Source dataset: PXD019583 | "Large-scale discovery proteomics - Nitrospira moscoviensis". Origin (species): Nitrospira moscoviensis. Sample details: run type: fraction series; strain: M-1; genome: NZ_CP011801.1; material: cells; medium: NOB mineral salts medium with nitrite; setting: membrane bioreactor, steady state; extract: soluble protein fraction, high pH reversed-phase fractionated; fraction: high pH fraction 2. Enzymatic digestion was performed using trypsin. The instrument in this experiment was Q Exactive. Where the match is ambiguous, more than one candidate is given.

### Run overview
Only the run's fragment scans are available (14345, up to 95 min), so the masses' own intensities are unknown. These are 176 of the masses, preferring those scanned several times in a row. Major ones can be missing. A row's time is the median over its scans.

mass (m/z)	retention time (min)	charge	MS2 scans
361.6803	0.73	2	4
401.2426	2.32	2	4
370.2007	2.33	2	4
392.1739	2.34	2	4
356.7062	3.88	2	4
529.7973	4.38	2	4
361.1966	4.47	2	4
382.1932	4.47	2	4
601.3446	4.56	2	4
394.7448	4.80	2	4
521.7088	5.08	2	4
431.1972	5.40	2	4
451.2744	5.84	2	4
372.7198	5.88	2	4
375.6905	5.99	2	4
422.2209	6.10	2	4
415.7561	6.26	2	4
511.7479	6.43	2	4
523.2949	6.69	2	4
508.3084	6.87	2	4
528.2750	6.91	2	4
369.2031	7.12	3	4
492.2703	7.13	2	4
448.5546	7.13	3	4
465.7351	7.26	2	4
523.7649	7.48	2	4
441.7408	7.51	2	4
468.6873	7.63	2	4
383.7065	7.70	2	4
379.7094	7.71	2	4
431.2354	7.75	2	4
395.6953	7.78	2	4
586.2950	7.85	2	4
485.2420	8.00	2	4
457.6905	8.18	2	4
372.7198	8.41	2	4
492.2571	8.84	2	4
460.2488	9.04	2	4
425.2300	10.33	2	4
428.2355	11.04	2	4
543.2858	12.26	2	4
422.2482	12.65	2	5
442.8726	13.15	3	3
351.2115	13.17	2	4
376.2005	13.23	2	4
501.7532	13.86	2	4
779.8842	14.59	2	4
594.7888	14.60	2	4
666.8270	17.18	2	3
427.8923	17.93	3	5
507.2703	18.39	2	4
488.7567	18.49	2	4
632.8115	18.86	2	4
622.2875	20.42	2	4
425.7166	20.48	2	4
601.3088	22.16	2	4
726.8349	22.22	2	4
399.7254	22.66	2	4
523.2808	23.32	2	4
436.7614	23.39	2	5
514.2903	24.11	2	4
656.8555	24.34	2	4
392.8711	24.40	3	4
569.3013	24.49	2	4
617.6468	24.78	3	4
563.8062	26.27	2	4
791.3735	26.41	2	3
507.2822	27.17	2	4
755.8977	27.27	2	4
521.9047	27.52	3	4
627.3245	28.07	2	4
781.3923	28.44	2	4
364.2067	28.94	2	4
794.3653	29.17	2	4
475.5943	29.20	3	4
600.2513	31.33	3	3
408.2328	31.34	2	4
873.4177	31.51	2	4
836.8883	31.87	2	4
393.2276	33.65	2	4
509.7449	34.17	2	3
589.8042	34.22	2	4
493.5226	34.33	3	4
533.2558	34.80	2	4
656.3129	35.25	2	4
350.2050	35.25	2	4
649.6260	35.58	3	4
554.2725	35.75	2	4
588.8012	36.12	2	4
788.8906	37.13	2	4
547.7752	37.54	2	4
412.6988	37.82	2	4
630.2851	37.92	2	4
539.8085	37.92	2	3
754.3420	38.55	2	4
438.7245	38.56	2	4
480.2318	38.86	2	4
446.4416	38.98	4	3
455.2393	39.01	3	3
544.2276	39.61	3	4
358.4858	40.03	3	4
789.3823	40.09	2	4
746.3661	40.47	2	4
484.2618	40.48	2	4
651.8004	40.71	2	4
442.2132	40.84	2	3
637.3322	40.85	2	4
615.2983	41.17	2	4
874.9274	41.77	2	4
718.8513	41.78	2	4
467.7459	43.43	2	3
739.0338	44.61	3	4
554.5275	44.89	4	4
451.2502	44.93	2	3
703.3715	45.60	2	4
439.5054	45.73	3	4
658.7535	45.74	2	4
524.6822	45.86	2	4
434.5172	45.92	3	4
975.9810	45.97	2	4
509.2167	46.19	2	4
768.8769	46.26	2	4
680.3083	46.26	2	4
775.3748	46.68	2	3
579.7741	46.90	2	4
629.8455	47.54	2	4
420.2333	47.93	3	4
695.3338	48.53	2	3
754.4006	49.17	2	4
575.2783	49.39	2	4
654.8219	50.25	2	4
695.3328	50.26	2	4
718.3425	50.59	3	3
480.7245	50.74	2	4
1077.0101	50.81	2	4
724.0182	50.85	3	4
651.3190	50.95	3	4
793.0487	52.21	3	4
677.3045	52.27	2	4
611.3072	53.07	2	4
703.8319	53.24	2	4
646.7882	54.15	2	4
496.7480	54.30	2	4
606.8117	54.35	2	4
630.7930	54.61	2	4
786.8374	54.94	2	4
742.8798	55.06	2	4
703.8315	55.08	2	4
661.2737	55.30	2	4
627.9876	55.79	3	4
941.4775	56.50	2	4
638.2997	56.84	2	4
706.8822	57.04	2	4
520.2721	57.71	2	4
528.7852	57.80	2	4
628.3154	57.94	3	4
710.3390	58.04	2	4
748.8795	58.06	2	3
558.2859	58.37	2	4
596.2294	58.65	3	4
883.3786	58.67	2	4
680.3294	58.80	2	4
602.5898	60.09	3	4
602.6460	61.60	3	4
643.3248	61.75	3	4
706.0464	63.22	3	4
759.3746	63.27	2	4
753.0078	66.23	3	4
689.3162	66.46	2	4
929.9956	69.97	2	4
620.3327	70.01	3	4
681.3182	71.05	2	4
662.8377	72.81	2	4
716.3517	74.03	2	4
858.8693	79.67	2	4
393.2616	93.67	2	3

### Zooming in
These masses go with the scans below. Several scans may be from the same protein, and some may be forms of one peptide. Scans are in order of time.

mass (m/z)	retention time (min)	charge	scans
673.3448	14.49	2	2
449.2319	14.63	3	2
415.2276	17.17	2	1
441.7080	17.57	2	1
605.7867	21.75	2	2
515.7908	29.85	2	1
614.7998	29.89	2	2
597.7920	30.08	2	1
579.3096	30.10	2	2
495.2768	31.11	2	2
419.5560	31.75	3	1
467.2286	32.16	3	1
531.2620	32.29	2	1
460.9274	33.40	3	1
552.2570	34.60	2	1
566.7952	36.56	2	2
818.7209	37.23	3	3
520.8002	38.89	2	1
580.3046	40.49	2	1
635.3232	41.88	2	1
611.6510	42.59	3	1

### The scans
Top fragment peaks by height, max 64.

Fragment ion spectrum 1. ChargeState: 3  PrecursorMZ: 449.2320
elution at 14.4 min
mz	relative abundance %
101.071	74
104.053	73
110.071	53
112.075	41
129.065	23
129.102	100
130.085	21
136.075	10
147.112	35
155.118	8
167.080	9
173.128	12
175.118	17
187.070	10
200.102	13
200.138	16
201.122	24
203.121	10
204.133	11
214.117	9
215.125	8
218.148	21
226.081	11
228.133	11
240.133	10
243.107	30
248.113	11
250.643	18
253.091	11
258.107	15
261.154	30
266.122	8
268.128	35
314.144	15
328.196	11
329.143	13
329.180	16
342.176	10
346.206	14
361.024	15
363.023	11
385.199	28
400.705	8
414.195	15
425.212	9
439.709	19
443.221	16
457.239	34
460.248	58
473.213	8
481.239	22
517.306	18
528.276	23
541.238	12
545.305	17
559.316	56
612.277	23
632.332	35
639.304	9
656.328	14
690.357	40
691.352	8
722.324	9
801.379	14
Call: AKGEAAQMVNQAK
Reliability: confident
From: Protein HflK (hflK, A0A0K2GI56)
Peaks accounted for: 129.102: y1-H2O | 101.071: immonium Q | 104.053: immonium M | 460.248: y4 | 559.316: y5 | 690.357: y6 | 147.112: y1 | 457.239: b5 | 201.122: y2-NH3 | 528.276: b6 | 218.148: y2 | 130.085: y1-NH3 | 329.180: y3-NH3 | 200.138: b2 | 443.221: y4-NH3 | 258.107: int. GEA | 314.144: int. NQA | 656.328: b7 | 346.206: y3 | 329.143: int. GEAA | 328.196: y3-H2O | 342.176: int. VNQ | 240.133: b3-NH3 | 639.304: b7-NH3 | 473.213: int. QMVN

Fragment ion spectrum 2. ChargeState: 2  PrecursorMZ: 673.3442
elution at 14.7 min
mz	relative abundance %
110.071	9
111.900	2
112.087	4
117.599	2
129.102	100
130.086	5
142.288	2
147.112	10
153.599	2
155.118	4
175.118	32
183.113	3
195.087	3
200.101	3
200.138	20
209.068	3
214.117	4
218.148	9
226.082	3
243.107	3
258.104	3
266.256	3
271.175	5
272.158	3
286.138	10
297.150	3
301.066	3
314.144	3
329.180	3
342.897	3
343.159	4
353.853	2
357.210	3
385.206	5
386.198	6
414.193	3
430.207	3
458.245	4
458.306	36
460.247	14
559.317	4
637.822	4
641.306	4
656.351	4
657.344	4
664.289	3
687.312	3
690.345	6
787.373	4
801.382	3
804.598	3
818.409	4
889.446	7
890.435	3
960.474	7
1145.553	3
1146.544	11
Same neutral mass as scan 1, in a different charge state and at about the same time. The peaks in common include scan 1's b2, y1, y2, y4, y5 and y6.
Call: AKGEAAQMVNQAK
Reliability: confident
From: Protein HflK (hflK, A0A0K2GI56)
Peaks accounted for: 129.102: y1-H2O | 200.138: b2 | 460.247: y4 | 1146.544: y11 | 147.112: y1 | 218.148: y2 | 889.446: y8 | 960.474: y9 | 386.198: b4 | 690.345: y6 | 130.086: y1-NH3 | 559.317: y5 | 637.822: y12(2+) | 818.409: y7 | 787.373: b8 | 801.382: y7-NH3 | 314.144: int. NQA | 430.207: int. AQMV | 329.180: y3-NH3 | 183.113: b2-NH3 | 258.104: int. GEA

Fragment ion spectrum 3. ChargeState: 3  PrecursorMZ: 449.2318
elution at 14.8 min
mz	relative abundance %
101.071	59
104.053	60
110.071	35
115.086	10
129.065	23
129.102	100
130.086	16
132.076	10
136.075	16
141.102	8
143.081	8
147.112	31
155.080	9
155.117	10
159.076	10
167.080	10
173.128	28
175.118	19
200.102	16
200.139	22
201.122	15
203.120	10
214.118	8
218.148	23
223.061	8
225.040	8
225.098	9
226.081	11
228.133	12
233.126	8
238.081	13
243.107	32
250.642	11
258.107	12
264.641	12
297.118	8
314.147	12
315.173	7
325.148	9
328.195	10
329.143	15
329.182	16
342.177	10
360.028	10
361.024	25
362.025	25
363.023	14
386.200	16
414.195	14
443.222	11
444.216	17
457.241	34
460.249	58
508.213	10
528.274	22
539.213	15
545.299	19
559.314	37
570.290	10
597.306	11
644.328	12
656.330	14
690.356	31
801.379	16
The same neutral mass as scan 2, at another charge and at about the same time. Shared peaks include that scan's b2, b4, y1, y2, y4, y5 and y6.
Call: AKGEAAQMVNQAK
Reliability: confident
From: Protein HflK (hflK, A0A0K2GI56)
Peaks accounted for: 129.102: y1-H2O | 104.053: immonium M | 101.071: immonium Q | 460.249: y4 | 559.314: y5 | 457.241: b5 | 690.356: y6 | 147.112: y1 | 218.148: y2 | 200.139: b2 | 528.274: b6 | 329.182: y3-NH3 | 130.086: y1-NH3 | 801.379: y7-NH3 | 386.200: b4 | 201.122: y2-NH3 | 329.143: int. GEAA | 656.330: b7 | 264.641: b6(2+) | 258.107: int. GEA | 443.222: y4-NH3 | 328.195: y3-H2O | 342.177: int. VNQ

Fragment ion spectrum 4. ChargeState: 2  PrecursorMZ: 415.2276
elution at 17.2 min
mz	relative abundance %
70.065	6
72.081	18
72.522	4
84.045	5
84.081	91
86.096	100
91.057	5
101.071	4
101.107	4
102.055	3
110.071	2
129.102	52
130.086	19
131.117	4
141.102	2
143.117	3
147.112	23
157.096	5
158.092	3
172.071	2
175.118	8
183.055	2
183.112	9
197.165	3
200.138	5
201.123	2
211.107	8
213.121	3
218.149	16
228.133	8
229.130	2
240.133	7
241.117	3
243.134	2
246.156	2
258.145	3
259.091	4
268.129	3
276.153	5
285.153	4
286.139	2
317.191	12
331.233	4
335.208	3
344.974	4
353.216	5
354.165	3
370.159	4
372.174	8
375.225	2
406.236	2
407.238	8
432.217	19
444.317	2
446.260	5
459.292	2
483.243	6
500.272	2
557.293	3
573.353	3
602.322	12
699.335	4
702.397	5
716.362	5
Call: LNGIDAAR
Reliability: confident
From: Response regulator, LuxR family (NITMOv2_4038, A0A0K2GIJ7)
Peaks accounted for: 86.096: immonium L/I | 432.217: y4 | 602.322: y6 | 317.191: y3 | 175.118: y1 | 228.133: b2 | 211.107: b2-NH3 | 200.138: a2 | 716.362: y7 | 285.153: b3 | 699.335: y7-NH3 | 158.092: y1-NH3 | 268.129: b3-NH3 | 246.156: y2 | 286.139: int. GID | 229.130: y2-NH3

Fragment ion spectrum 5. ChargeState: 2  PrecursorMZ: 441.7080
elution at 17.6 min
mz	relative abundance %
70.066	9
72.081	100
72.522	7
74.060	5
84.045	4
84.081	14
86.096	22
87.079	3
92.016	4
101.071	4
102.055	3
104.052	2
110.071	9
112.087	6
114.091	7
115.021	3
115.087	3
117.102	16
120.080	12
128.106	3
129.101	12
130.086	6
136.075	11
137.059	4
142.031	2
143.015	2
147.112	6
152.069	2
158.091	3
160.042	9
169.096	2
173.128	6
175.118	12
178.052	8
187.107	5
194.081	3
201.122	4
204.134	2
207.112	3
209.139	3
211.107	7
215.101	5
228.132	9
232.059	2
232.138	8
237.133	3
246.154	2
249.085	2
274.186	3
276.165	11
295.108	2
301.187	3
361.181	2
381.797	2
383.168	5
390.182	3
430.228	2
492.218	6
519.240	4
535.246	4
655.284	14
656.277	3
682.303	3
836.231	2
Call: VQYMEGR
Reliability: confident
From: Putative Murein hydrolase EnvC (NITMOv2_3559, A0A0K2GG90)
Peaks accounted for: 72.081: immonium V | 655.284: y5 | 175.118: y1 | 136.075: immonium Y | 228.132: b2 | 232.138: y2 | 211.107: b2-NH3 | 112.087: immonium R-NH3 | 492.218: y4 | 383.168: y6-H2O(2+) | 84.045: immonium E-H2O | 101.071: immonium Q | 158.091: y1-NH3 | 102.055: immonium E | 104.052: immonium M | 295.108: int. YM | 361.181: y3

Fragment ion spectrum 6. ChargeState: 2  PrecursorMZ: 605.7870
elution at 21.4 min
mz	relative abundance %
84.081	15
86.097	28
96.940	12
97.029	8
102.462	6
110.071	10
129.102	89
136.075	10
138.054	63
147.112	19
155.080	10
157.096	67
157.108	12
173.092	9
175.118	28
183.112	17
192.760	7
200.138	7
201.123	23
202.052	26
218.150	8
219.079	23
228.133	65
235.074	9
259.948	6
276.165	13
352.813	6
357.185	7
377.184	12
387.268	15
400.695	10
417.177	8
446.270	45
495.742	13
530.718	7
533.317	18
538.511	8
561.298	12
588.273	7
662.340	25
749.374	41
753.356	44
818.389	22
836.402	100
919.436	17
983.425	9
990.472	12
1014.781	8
Call: GVAM[Oxidation]SSTDGLTR
Reliability: confident
From: ATP synthase subunit beta (atpD, A0A0K2G7Z8)
Peaks accounted for: 836.402: y8 | 129.102: a2 | 157.096: b2 | 228.133: b3 | 446.270: y4 | 749.374: y7 | 175.118: y1 | 86.097: immonium L/I | 662.340: y6 | 219.079: int. AM[Oxidation] | 818.389: y8-H2O | 919.436: y9-CH4SO | 276.165: y2 | 561.298: y5 | 157.108: y1-H2O | 235.074: int. M[Oxidation]S | 200.138: a3

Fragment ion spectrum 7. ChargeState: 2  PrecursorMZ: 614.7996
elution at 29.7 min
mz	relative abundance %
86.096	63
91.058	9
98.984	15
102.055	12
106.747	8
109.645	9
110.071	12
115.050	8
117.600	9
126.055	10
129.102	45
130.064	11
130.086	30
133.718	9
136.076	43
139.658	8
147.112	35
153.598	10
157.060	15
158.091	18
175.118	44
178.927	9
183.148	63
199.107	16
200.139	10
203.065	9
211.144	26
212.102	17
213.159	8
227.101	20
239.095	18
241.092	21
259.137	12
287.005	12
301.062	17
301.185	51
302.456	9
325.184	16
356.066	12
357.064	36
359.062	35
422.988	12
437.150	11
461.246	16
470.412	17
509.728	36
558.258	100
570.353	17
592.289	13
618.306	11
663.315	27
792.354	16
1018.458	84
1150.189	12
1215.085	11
Call: LPPEEAMGGTAR
Reliability: confident
From: Solute-binding protein family 3/N-terminal domain-containing protein (NITMOv2_3202, A0A0K2GF71)
Peaks accounted for: 558.258: y11(2+) | 1018.458: y10 | 183.148: a2 | 86.096: immonium L/I | 175.118: y1 | 509.728: y10(2+) | 663.315: y7 | 211.144: b2 | 227.101: int. PE | 158.091: y1-NH3 | 199.107: int. PE-CO | 792.354: y8 | 461.246: y5 | 592.289: y6 | 102.055: immonium E | 115.050: int. GG

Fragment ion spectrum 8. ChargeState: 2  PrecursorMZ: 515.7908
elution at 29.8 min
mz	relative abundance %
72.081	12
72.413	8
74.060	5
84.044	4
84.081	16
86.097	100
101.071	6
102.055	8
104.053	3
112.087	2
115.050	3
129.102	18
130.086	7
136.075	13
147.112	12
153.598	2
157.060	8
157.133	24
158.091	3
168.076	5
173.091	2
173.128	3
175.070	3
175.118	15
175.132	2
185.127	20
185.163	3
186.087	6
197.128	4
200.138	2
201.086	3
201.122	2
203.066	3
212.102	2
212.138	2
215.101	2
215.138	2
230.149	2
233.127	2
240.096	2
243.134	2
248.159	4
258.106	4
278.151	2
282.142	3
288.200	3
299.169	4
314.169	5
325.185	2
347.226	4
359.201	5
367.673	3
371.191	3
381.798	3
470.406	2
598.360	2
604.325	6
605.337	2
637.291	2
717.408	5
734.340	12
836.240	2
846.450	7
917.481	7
Call: IAEIEQVTK
Reliability: confident
From: Adenylosuccinate lyase (purB, A0A0K2G9V1)
Peaks accounted for: 86.097: immonium L/I | 157.133: a2 | 185.127: b2 | 129.102: y1-H2O | 84.081: immonium K-NH3 | 72.081: immonium V | 147.112: y1 | 102.055: immonium E | 846.450: y7 | 917.481: y8 | 130.086: y1-NH3 | 101.071: immonium Q | 604.325: y5 | 717.408: y6 | 74.060: immonium T | 314.169: b3 | 84.044: immonium E-H2O | 248.159: y2 | 258.106: int. EQ | 347.226: y3 | 173.128: int. VT-CO | 201.086: int. AE | 371.191: int. IEQ | 201.122: int. VT | 240.096: int. EQ-H2O | 173.091: int. AE-CO | 215.138: int. EI-CO | 243.134: int. EI | 230.149: y2-H2O
Looks chimeric with: QGIPYDSPR [z=2] - 175.118: y1 | 186.087: b2 | 299.169: b3 | 359.201: y3 | 637.291: y5 | 734.340: y6

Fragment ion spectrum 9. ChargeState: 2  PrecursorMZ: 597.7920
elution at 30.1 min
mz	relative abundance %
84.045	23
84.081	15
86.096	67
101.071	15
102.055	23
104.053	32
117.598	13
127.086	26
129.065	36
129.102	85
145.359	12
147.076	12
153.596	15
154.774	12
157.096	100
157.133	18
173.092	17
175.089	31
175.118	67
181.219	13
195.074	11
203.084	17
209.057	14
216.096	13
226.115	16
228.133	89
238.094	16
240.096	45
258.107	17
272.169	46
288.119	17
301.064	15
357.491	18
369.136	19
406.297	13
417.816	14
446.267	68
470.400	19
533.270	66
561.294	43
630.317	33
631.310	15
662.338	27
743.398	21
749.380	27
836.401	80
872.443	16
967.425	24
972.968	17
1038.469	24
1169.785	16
Compared with scan 6, the neutral mass is about 15.99 Da lighter. The peaks in common include that scan's b2, b3, y1, y4, y5, y6, y7 and y8.
Call: GVAMSSTDGLTR
Reliability: confident
From: ATP synthase subunit beta (atpD, A0A0K2G7Z8)
Peaks accounted for: 157.096: b2 | 228.133: b3 | 129.102: a2 | 836.401: y8 | 446.267: y4 | 175.118: y1 | 86.096: immonium L/I | 561.294: y5 | 104.053: immonium M | 175.089: int. AM-CO | 662.338: y6 | 749.380: y7 | 1038.469: y10 | 967.425: y9 | 203.084: int. AM

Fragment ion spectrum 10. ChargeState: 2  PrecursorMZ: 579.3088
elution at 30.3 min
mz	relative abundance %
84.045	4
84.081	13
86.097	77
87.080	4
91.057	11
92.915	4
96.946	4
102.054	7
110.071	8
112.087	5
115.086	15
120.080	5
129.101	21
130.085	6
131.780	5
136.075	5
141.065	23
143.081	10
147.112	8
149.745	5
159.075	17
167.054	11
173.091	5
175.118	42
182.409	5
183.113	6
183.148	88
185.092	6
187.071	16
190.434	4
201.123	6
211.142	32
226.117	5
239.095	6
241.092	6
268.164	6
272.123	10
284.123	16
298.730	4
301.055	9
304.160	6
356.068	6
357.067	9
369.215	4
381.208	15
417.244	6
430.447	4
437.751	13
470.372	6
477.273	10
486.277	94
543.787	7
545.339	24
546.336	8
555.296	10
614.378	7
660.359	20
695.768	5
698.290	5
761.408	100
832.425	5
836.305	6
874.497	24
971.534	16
Call: ADPITDKIER
Reliability: confident
From: Putative Murein hydrolase EnvC (NITMOv2_3559, A0A0K2GG90)
Peaks accounted for: 761.408: y6 | 486.277: y8(2+) | 183.148: int. PI-CO | 86.097: immonium L/I | 175.118: y1 | 211.142: int. PI | 874.497: y7 | 545.339: y4 | 660.359: y5 | 159.075: a2 | 971.534: y8 | 187.071: b2 | 284.123: b3 | 381.208: y6(2+) | 84.081: immonium K-NH3 | 437.751: y7(2+) | 477.273: y8-H2O(2+) | 543.787: y9(2+) | 102.054: immonium E | 417.244: y3 | 304.160: y2 | 112.087: immonium R-NH3 | 84.045: immonium E-H2O

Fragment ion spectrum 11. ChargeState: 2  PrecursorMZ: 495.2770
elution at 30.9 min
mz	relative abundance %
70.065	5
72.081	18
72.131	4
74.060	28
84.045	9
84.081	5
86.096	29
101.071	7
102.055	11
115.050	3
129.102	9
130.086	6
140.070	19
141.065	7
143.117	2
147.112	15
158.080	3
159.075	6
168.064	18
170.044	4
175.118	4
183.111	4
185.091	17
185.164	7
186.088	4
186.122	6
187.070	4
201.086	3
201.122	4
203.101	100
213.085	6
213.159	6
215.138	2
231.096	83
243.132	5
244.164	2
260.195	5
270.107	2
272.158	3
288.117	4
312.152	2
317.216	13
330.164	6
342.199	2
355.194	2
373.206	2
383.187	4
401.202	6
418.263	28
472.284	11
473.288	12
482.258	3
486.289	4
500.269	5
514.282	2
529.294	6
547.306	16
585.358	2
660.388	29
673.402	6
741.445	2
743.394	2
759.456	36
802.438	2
Call: TEVLETGIK
Reliability: confident
From: ATP synthase subunit beta (atpD, A0A0K2G7Z8)
Peaks accounted for: 203.101: a2 | 231.096: b2 | 759.456: y7 | 86.096: immonium L/I | 660.388: y6 | 418.263: y4 | 74.060: a1 | 72.081: immonium V | 547.306: y5 | 147.112: y1 | 317.216: y3 | 102.055: immonium E | 84.045: immonium E-H2O | 129.102: y1-H2O | 141.065: int. TG-H2O | 185.164: int. VL-CO | 330.164: b3 | 401.202: int. LETG | 529.294: y5-H2O | 130.086: y1-NH3 | 213.085: b2-H2O | 213.159: int. VL | 159.075: int. TG | 84.081: immonium K-NH3 | 243.132: int. LE | 260.195: y2 | 201.122: y4-NH3(2+) | 288.117: int. ETG | 272.158: int. TGI | 270.107: int. ETG-H2O | 741.445: y7-H2O | 312.152: b3-H2O | 342.199: int. EVL | 215.138: int. LE-CO

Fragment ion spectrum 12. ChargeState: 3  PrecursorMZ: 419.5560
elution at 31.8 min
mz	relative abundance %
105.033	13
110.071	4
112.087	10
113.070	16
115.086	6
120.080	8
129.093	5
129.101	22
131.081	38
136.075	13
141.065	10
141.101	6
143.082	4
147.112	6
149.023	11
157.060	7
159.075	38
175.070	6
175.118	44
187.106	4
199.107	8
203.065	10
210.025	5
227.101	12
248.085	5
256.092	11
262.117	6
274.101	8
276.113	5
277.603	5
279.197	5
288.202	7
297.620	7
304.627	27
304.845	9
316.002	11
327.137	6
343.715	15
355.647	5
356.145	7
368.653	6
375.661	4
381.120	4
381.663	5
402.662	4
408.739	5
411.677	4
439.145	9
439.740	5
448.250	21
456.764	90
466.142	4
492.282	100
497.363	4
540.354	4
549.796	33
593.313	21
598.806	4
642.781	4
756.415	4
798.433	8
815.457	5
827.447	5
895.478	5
Call: ASDAPEEILRR
Reliability: confident
From: Guanylate kinase (gmk, A0A0K2GC13)
Peaks accounted for: 492.282: y8(2+) | 456.764: y7(2+) | 175.118: y1 | 131.081: a2 | 159.075: b2 | 549.796: y9(2+) | 448.250: y7-NH3(2+) | 593.313: y10(2+) | 343.715: y5(2+) | 227.101: int. PE | 256.092: b3-H2O | 112.087: immonium R-NH3 | 141.065: b2-H2O | 203.065: int. SD | 199.107: int. PE-CO | 274.101: b3 | 356.145: int. PEE | 175.070: int. SD-CO | 279.197: y4(2+) | 540.354: y4-NH3

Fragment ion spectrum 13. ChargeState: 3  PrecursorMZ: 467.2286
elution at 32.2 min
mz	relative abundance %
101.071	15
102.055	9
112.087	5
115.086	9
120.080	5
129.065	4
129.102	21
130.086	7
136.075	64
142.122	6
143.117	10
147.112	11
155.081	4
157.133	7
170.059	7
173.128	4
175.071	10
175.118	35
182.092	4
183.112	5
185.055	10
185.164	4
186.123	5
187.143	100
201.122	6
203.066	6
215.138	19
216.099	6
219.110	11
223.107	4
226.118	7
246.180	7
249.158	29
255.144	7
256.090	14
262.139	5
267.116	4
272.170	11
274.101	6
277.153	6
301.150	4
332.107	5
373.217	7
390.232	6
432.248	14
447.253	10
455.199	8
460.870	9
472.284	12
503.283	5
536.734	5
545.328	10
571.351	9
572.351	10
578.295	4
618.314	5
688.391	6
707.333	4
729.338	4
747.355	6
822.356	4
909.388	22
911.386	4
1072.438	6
Call: TILYSDEMGKDK
Reliability: confident
From: 2-oxoglutarate:ferredoxin oxidoreductase, epsilon subunit (forE, A0A0K2G817)
Peaks accounted for: 187.143: a2 | 136.075: immonium Y | 909.388: y8 | 129.102: y1-H2O | 215.138: b2 | 147.112: y1 | 447.253: y4 | 102.055: immonium E | 455.199: y8(2+) | 130.086: y1-NH3 | 390.232: y3 | 1072.438: y9 | 332.107: int. SDE | 262.139: y2 | 536.734: y9(2+) | 707.333: y6 | 578.295: y5 | 822.356: y7 | 301.150: int. GKD

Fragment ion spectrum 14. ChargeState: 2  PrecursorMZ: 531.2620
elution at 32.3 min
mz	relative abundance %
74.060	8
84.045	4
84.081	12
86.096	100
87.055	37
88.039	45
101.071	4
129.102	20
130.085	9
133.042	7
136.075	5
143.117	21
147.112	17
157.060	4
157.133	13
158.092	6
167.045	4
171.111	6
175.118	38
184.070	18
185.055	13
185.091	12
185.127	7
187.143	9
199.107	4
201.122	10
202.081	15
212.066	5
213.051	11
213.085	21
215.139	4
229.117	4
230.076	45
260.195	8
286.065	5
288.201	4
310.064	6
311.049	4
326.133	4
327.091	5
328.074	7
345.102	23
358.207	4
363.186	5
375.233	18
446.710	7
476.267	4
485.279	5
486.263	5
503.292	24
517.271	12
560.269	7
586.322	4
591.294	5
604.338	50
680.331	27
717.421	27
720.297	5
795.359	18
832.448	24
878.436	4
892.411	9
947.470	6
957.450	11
Call: NDDLTQSLR
Reliability: confident
From: Guanylate kinase (gmk, A0A0K2GC13)
Peaks accounted for: 86.096: immonium L/I | 604.338: y5 | 88.039: immonium D | 230.076: b2 | 175.118: y1 | 87.055: a1 | 717.421: y6 | 832.448: y7 | 503.292: y4 | 345.102: b3 | 375.233: y3 | 202.081: a2 | 213.051: b2-NH3 | 201.122: int. SL | 187.143: int. LT-CO | 74.060: immonium T | 328.074: b3-NH3 | 158.092: y1-NH3 | 947.470: y8 | 486.263: y4-NH3 | 327.091: b3-H2O | 212.066: b2-H2O | 485.279: y4-H2O | 84.045: immonium Q-NH3 | 586.322: y5-H2O | 288.201: y2 | 101.071: immonium Q | 215.139: int. LT | 229.117: int. DL | 358.207: y3-NH3

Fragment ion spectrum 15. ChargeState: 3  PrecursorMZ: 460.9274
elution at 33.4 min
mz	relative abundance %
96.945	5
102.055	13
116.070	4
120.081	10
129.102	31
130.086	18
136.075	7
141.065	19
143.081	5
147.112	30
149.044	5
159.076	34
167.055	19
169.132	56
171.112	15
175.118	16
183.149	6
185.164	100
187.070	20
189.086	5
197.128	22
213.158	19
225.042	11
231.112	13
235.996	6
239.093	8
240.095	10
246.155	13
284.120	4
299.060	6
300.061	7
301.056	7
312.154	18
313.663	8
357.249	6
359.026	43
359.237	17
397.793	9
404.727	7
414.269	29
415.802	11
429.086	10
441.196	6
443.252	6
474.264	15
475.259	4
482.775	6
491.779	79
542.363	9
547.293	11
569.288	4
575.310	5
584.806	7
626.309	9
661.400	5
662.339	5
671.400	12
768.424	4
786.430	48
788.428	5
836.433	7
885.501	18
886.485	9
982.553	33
Call: VLGEPVDEKGPIK
Reliability: confident
From: ATP synthase subunit beta (atpD, A0A0K2G7Z8)
Peaks accounted for: 185.164: a2 | 491.779: y9(2+) | 169.132: int. PV-CO | 786.430: y7 | 159.076: int. GE-CO | 982.553: y9 | 129.102: y1-H2O | 147.112: y1 | 414.269: y4 | 197.128: int. PV | 187.070: int. GE | 213.158: b2 | 312.154: int. PVD | 130.086: y1-NH3 | 885.501: y8 | 171.112: int. LG | 102.055: immonium E | 671.400: y6 | 547.293: y10-H2O(2+) | 626.309: int. PVDEKG | 542.363: y5 | 584.806: y11(2+) | 357.249: y3 | 443.252: y8(2+) | 441.196: int. EPVD | 482.775: y9-H2O(2+) | 768.424: y7-H2O | 569.288: int. PVDEK | 284.120: int. GEP

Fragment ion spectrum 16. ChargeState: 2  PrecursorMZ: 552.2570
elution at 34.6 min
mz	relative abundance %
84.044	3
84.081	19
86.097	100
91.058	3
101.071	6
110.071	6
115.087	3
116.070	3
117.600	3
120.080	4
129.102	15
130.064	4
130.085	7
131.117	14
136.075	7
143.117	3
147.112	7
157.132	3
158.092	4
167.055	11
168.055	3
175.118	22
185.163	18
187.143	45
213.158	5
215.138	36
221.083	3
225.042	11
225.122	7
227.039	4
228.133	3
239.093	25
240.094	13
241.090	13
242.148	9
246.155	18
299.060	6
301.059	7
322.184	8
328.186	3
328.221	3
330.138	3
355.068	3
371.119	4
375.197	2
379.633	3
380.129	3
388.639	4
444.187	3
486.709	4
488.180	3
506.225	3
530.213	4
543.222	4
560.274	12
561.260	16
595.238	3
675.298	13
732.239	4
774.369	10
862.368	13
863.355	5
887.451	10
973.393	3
Call: IQWDGEAER
Reliability: possible
From: Light-independent protochlorophyllide reductase subunit B-like C-terminal domain-containing protein (NITMOv2_3652, A0A0K2GGS8), if the peptide is right
Peaks accounted for: 86.097: immonium L/I | 175.118: y1 | 561.260: y5 | 862.368: y7 | 242.148: b2 | 225.122: b2-NH3 | 101.071: immonium Q | 158.092: y1-NH3 | 486.709: y8-H2O(2+) | 84.044: immonium E-H2O | 330.138: y6-NH3(2+) | 973.393: y8-NH3 | 375.197: y3
Looks chimeric with: TLIVDAQDAR [z=2] - 215.138: b2 | 246.155: y2 | 328.221: b3 | 560.274: y5 | 675.298: y6 | 774.369: y7 | 887.451: y8

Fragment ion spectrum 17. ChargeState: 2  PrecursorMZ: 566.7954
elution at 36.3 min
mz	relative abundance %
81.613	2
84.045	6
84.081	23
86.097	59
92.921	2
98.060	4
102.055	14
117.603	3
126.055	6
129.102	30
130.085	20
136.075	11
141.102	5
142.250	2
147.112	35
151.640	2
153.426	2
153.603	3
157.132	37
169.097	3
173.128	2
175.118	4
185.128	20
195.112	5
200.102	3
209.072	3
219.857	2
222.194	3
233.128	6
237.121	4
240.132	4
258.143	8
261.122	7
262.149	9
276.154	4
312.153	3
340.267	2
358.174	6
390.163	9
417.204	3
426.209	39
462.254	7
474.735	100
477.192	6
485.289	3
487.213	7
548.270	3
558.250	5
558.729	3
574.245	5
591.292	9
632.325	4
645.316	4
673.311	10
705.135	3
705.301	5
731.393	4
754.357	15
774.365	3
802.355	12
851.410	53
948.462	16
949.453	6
Call: LAPPYESVEK
Reliability: confident
From: Uncharacterized protein (NITMOv2_0428, A0A0K2G7L1)
Peaks accounted for: 474.735: y8(2+) | 86.097: immonium L/I | 851.410: y7 | 426.209: y7(2+) | 157.132: a2 | 147.112: y1 | 129.102: y1-H2O | 84.081: immonium K-NH3 | 185.128: b2 | 130.085: y1-NH3 | 948.462: y8 | 754.357: y6 | 102.055: immonium E | 136.075: immonium Y | 673.311: int. PPYESV | 390.163: int. PYE | 591.292: y5 | 258.143: y2-H2O | 261.122: int. PY | 487.213: int. PPYE | 462.254: y4 | 477.192: int. PYES | 84.045: immonium E-H2O | 233.128: int. PY-CO | 358.174: int. PPY | 195.112: int. PP | 705.301: int. PYESVE | 574.245: int. PPYES | 141.102: int. AP-CO | 276.154: y2 | 417.204: y7-H2O(2+) | 169.097: int. AP

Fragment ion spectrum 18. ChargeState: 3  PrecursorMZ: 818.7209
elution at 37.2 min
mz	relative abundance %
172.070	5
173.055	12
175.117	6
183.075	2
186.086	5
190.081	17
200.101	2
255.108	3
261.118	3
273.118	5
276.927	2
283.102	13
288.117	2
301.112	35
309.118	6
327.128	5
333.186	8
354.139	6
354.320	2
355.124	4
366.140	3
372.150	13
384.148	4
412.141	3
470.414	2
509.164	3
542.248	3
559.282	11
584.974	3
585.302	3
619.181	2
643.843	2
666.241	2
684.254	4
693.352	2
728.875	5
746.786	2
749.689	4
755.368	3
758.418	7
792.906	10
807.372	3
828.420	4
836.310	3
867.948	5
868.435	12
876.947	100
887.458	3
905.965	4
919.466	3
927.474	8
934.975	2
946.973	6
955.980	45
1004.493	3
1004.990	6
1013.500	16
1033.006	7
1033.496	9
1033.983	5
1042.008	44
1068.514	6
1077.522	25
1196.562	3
Call: N[Deamidated]GQAGDGTPAGAANRVEEAKPEASR
Reliability: probable
From: RND efflux system, membrane fusion protein (NITMOv2_0024, A0A0K2G6A9)
Peaks accounted for: 876.947: y17(2+) | 955.980: y19(2+) | 1042.008: y21(2+) | 301.112: b3 | 1077.522: y22(2+) | 1013.500: y20(2+) | 372.150: b4 | 283.102: b3-H2O | 868.435: y17-NH3(2+) | 173.055: b2 | 559.282: y5 | 792.906: y15(2+) | 1033.496: y21-NH3(2+) | 333.186: y3 | 927.474: y18(2+) | 758.418: y7 | 1033.006: y21-H2O(2+) | 1068.514: y22-H2O(2+) | 946.973: y19-H2O(2+) | 175.117: y1 | 354.139: b4-H2O | 1004.990: y20-NH3(2+) | 867.948: y17-H2O(2+) | 273.118: a3 | 186.086: int. GQ | 728.875: y13(2+) | 828.420: y16(2+) | 684.254: b8-H2O | 355.124: b4-NH3 | 542.248: y5-NH3 | 1004.493: y20-H2O(2+) | 412.141: b5-NH3 | 887.458: y8 | 693.352: y12(2+) | 288.117: int. EAS | 200.101: int. QA

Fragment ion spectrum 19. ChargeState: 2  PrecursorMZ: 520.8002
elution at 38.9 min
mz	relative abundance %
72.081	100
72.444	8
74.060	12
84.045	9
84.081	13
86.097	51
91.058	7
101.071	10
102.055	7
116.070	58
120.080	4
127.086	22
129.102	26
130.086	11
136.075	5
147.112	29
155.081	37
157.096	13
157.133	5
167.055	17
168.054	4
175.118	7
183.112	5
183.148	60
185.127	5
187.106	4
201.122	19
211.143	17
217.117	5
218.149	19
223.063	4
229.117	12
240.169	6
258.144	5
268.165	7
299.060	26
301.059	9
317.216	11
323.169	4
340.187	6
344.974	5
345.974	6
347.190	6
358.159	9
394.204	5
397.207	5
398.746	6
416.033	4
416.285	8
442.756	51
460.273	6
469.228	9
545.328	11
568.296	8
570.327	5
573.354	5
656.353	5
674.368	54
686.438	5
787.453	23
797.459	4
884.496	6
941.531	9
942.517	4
Call: VGPIEEVVAK
Reliability: confident
From: ATP synthase subunit beta (atpD, A0A0K2G7Z8)
Peaks accounted for: 72.081: immonium V | 183.148: int. PI-CO | 674.368: y6 | 442.756: y8(2+) | 86.097: immonium L/I | 155.081: int. GP | 147.112: y1 | 129.102: a2 | 787.453: y7 | 127.086: int. GP-CO | 201.122: y2-NH3 | 218.149: y2 | 211.143: int. PI | 84.081: immonium K-NH3 | 157.096: b2 | 229.117: int. EV | 130.086: y1-NH3 | 545.328: y5 | 317.216: y3 | 358.159: int. EEV | 941.531: y9 | 469.228: int. PIEE | 84.045: immonium E-H2O | 568.296: int. PIEEV | 416.285: y4 | 102.055: immonium E | 268.165: int. GPI | 884.496: y8 | 340.187: int. PIE | 656.353: y6-H2O | 397.207: int. GPIE

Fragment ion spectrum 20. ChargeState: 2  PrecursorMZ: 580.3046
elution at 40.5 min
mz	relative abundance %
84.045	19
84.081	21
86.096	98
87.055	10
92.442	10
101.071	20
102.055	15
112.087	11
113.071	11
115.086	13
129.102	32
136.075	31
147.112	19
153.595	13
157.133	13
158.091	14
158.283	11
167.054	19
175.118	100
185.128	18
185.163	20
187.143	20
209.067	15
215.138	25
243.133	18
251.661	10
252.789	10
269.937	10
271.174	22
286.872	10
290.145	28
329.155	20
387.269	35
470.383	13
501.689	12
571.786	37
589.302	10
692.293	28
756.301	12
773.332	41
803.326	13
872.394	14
Call: RGDSLEDVLR
Reliability: probable
From: Protein HflK (hflK, A0A0K2GI56)
Peaks accounted for: 175.118: y1 | 86.096: immonium L/I | 773.332: b7 | 571.786: parent-NH3(2+) | 387.269: y3 | 215.138: int. LE-CO | 271.174: y2-NH3 | 329.155: b3 | 84.045: immonium E-H2O | 243.133: int. LE | 102.055: immonium E | 872.394: b8 | 158.091: y1-NH3 | 756.301: b7-NH3 | 112.087: immonium R-NH3

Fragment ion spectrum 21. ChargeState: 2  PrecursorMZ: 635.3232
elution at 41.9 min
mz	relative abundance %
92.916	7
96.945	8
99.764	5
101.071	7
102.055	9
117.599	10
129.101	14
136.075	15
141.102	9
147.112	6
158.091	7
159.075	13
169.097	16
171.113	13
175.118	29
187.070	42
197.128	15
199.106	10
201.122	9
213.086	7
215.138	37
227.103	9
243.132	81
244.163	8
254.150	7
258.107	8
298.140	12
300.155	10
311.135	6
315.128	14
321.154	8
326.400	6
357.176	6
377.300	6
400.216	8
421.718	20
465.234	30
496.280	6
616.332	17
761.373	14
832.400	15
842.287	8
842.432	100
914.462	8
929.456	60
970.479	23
Call: GELGAPELEQAR
Reliability: confident
From: Putative peroxidase-related enzyme (NITMOv2_4243, A0A0K2GI60)
Peaks accounted for: 842.432: y7 | 187.070: b2 | 175.118: y1 | 970.479: y9 | 421.718: y7(2+) | 616.332: y5 | 159.075: a2 | 298.140: int. APE | 300.155: b3 | 102.055: immonium E | 158.091: y1-NH3 | 101.071: immonium Q | 357.176: b4

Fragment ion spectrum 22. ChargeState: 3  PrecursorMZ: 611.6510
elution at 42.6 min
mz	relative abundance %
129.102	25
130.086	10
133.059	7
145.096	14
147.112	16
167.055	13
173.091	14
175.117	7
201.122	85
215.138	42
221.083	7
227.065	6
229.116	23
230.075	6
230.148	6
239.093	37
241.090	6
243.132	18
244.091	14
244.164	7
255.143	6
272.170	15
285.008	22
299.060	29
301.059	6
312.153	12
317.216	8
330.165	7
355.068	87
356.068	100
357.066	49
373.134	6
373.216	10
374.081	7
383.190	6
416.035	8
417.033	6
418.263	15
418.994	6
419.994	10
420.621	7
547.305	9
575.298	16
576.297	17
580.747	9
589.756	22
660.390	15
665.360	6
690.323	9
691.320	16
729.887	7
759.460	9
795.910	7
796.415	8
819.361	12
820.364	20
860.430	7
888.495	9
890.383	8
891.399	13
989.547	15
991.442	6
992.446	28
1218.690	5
Against scan 11, the neutral mass is about 843.39 Da heavier. The peaks in common include that scan's y1, y3, y4, y5, y6 and y7.
Call: LEDQETKTEVLETGIK
Reliability: confident
From: ATP synthase subunit beta (atpD, A0A0K2G7Z8)
Peaks accounted for: 201.122: y4-NH3(2+) | 215.138: a2 | 129.102: y1-H2O | 243.132: b2 | 147.112: y1 | 660.390: y6 | 418.263: y4 | 989.547: y9 | 130.086: y1-NH3 | 547.305: y5 | 888.495: y8 | 759.460: y7 | 796.415: y14(2+)+i | 317.216: y3 | 860.430: y15(2+) | 795.910: y14(2+) | 330.165: a3 | 729.887: y13-NH3(2+) | 665.360: y12-H2O(2+) | 373.134: int. EDQ | 1218.690: y11
Looks chimeric with: DITAEDAMTPR [z=2] - 175.117: y1 | 229.116: b2 | 272.170: y2 | 373.216: y3 | 575.298: y5 | 690.323: y6 | 819.361: y7 | 991.442: y9

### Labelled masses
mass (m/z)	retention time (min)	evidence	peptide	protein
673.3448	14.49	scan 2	AKGEAAQMVNQAK	hflK
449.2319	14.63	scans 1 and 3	AKGEAAQMVNQAK	hflK
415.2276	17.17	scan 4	LNGIDAAR	Response regulator, LuxR family (A0A0K2GIJ7)
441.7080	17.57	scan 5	VQYMEGR	Putative Murein hydrolase EnvC (A0A0K2GG90)
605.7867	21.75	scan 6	GVAM[Oxidation]SSTDGLTR	atpD
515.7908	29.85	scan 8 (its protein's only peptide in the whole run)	IAEIEQVTK	purB (rests on one peptide)
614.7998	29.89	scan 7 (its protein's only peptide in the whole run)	LPPEEAMGGTAR	Solute-binding protein family 3/N-terminal domain-containing protein (A0A0K2GF71) (rests on one peptide)
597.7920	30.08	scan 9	GVAMSSTDGLTR	atpD
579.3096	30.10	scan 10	ADPITDKIER	Putative Murein hydrolase EnvC (A0A0K2GG90)
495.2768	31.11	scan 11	TEVLETGIK	atpD
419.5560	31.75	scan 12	ASDAPEEILRR	gmk
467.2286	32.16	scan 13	TILYSDEMGKDK	forE
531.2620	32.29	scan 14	NDDLTQSLR	gmk
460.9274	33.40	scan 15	VLGEPVDEKGPIK	atpD
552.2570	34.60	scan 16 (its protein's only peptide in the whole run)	IQWDGEAER (only a guess)	Light-independent protochlorophyllide reductase subunit B-like C-terminal domain-containing protein (A0A0K2GGS8), if the peptide is right (rests on one peptide)
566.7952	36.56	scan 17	LAPPYESVEK	Uncharacterized protein (A0A0K2G7L1)
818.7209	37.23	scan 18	N[Deamidated]GQAGDGTPAGAANRVEEAKPEASR	RND efflux system, membrane fusion protein (A0A0K2G6A9)
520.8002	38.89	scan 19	VGPIEEVVAK	atpD
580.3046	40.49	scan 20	RGDSLEDVLR	hflK
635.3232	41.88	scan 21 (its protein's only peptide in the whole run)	GELGAPELEQAR	Putative peroxidase-related enzyme (A0A0K2GI60) (rests on one peptide)
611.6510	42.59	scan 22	LEDQETKTEVLETGIK	atpD

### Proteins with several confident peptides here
- Scans 1, 2, 3 and 20: 2 peptides of Protein HflK (hflK, A0A0K2GI56). These scans cover residues 12-21 and 249-261 of its 343 residues.
- Scans 5 and 10: 2 peptides of Putative Murein hydrolase EnvC (NITMOv2_3559, A0A0K2GG90). These scans cover residues 25-34 and 122-128 of its 393 residues.
- Scans 6, 9, 11, 15, 19 and 22: 5 peptides of ATP synthase subunit beta (atpD, A0A0K2G7Z8). These scans cover residues 62-73, 99-111, 125-140 and 463-472 of its 480 residues.
- Scans 12 and 14: 2 peptides of Guanylate kinase (gmk, A0A0K2GC13). These scans cover residues 158-168 and 188-196 of its 238 residues.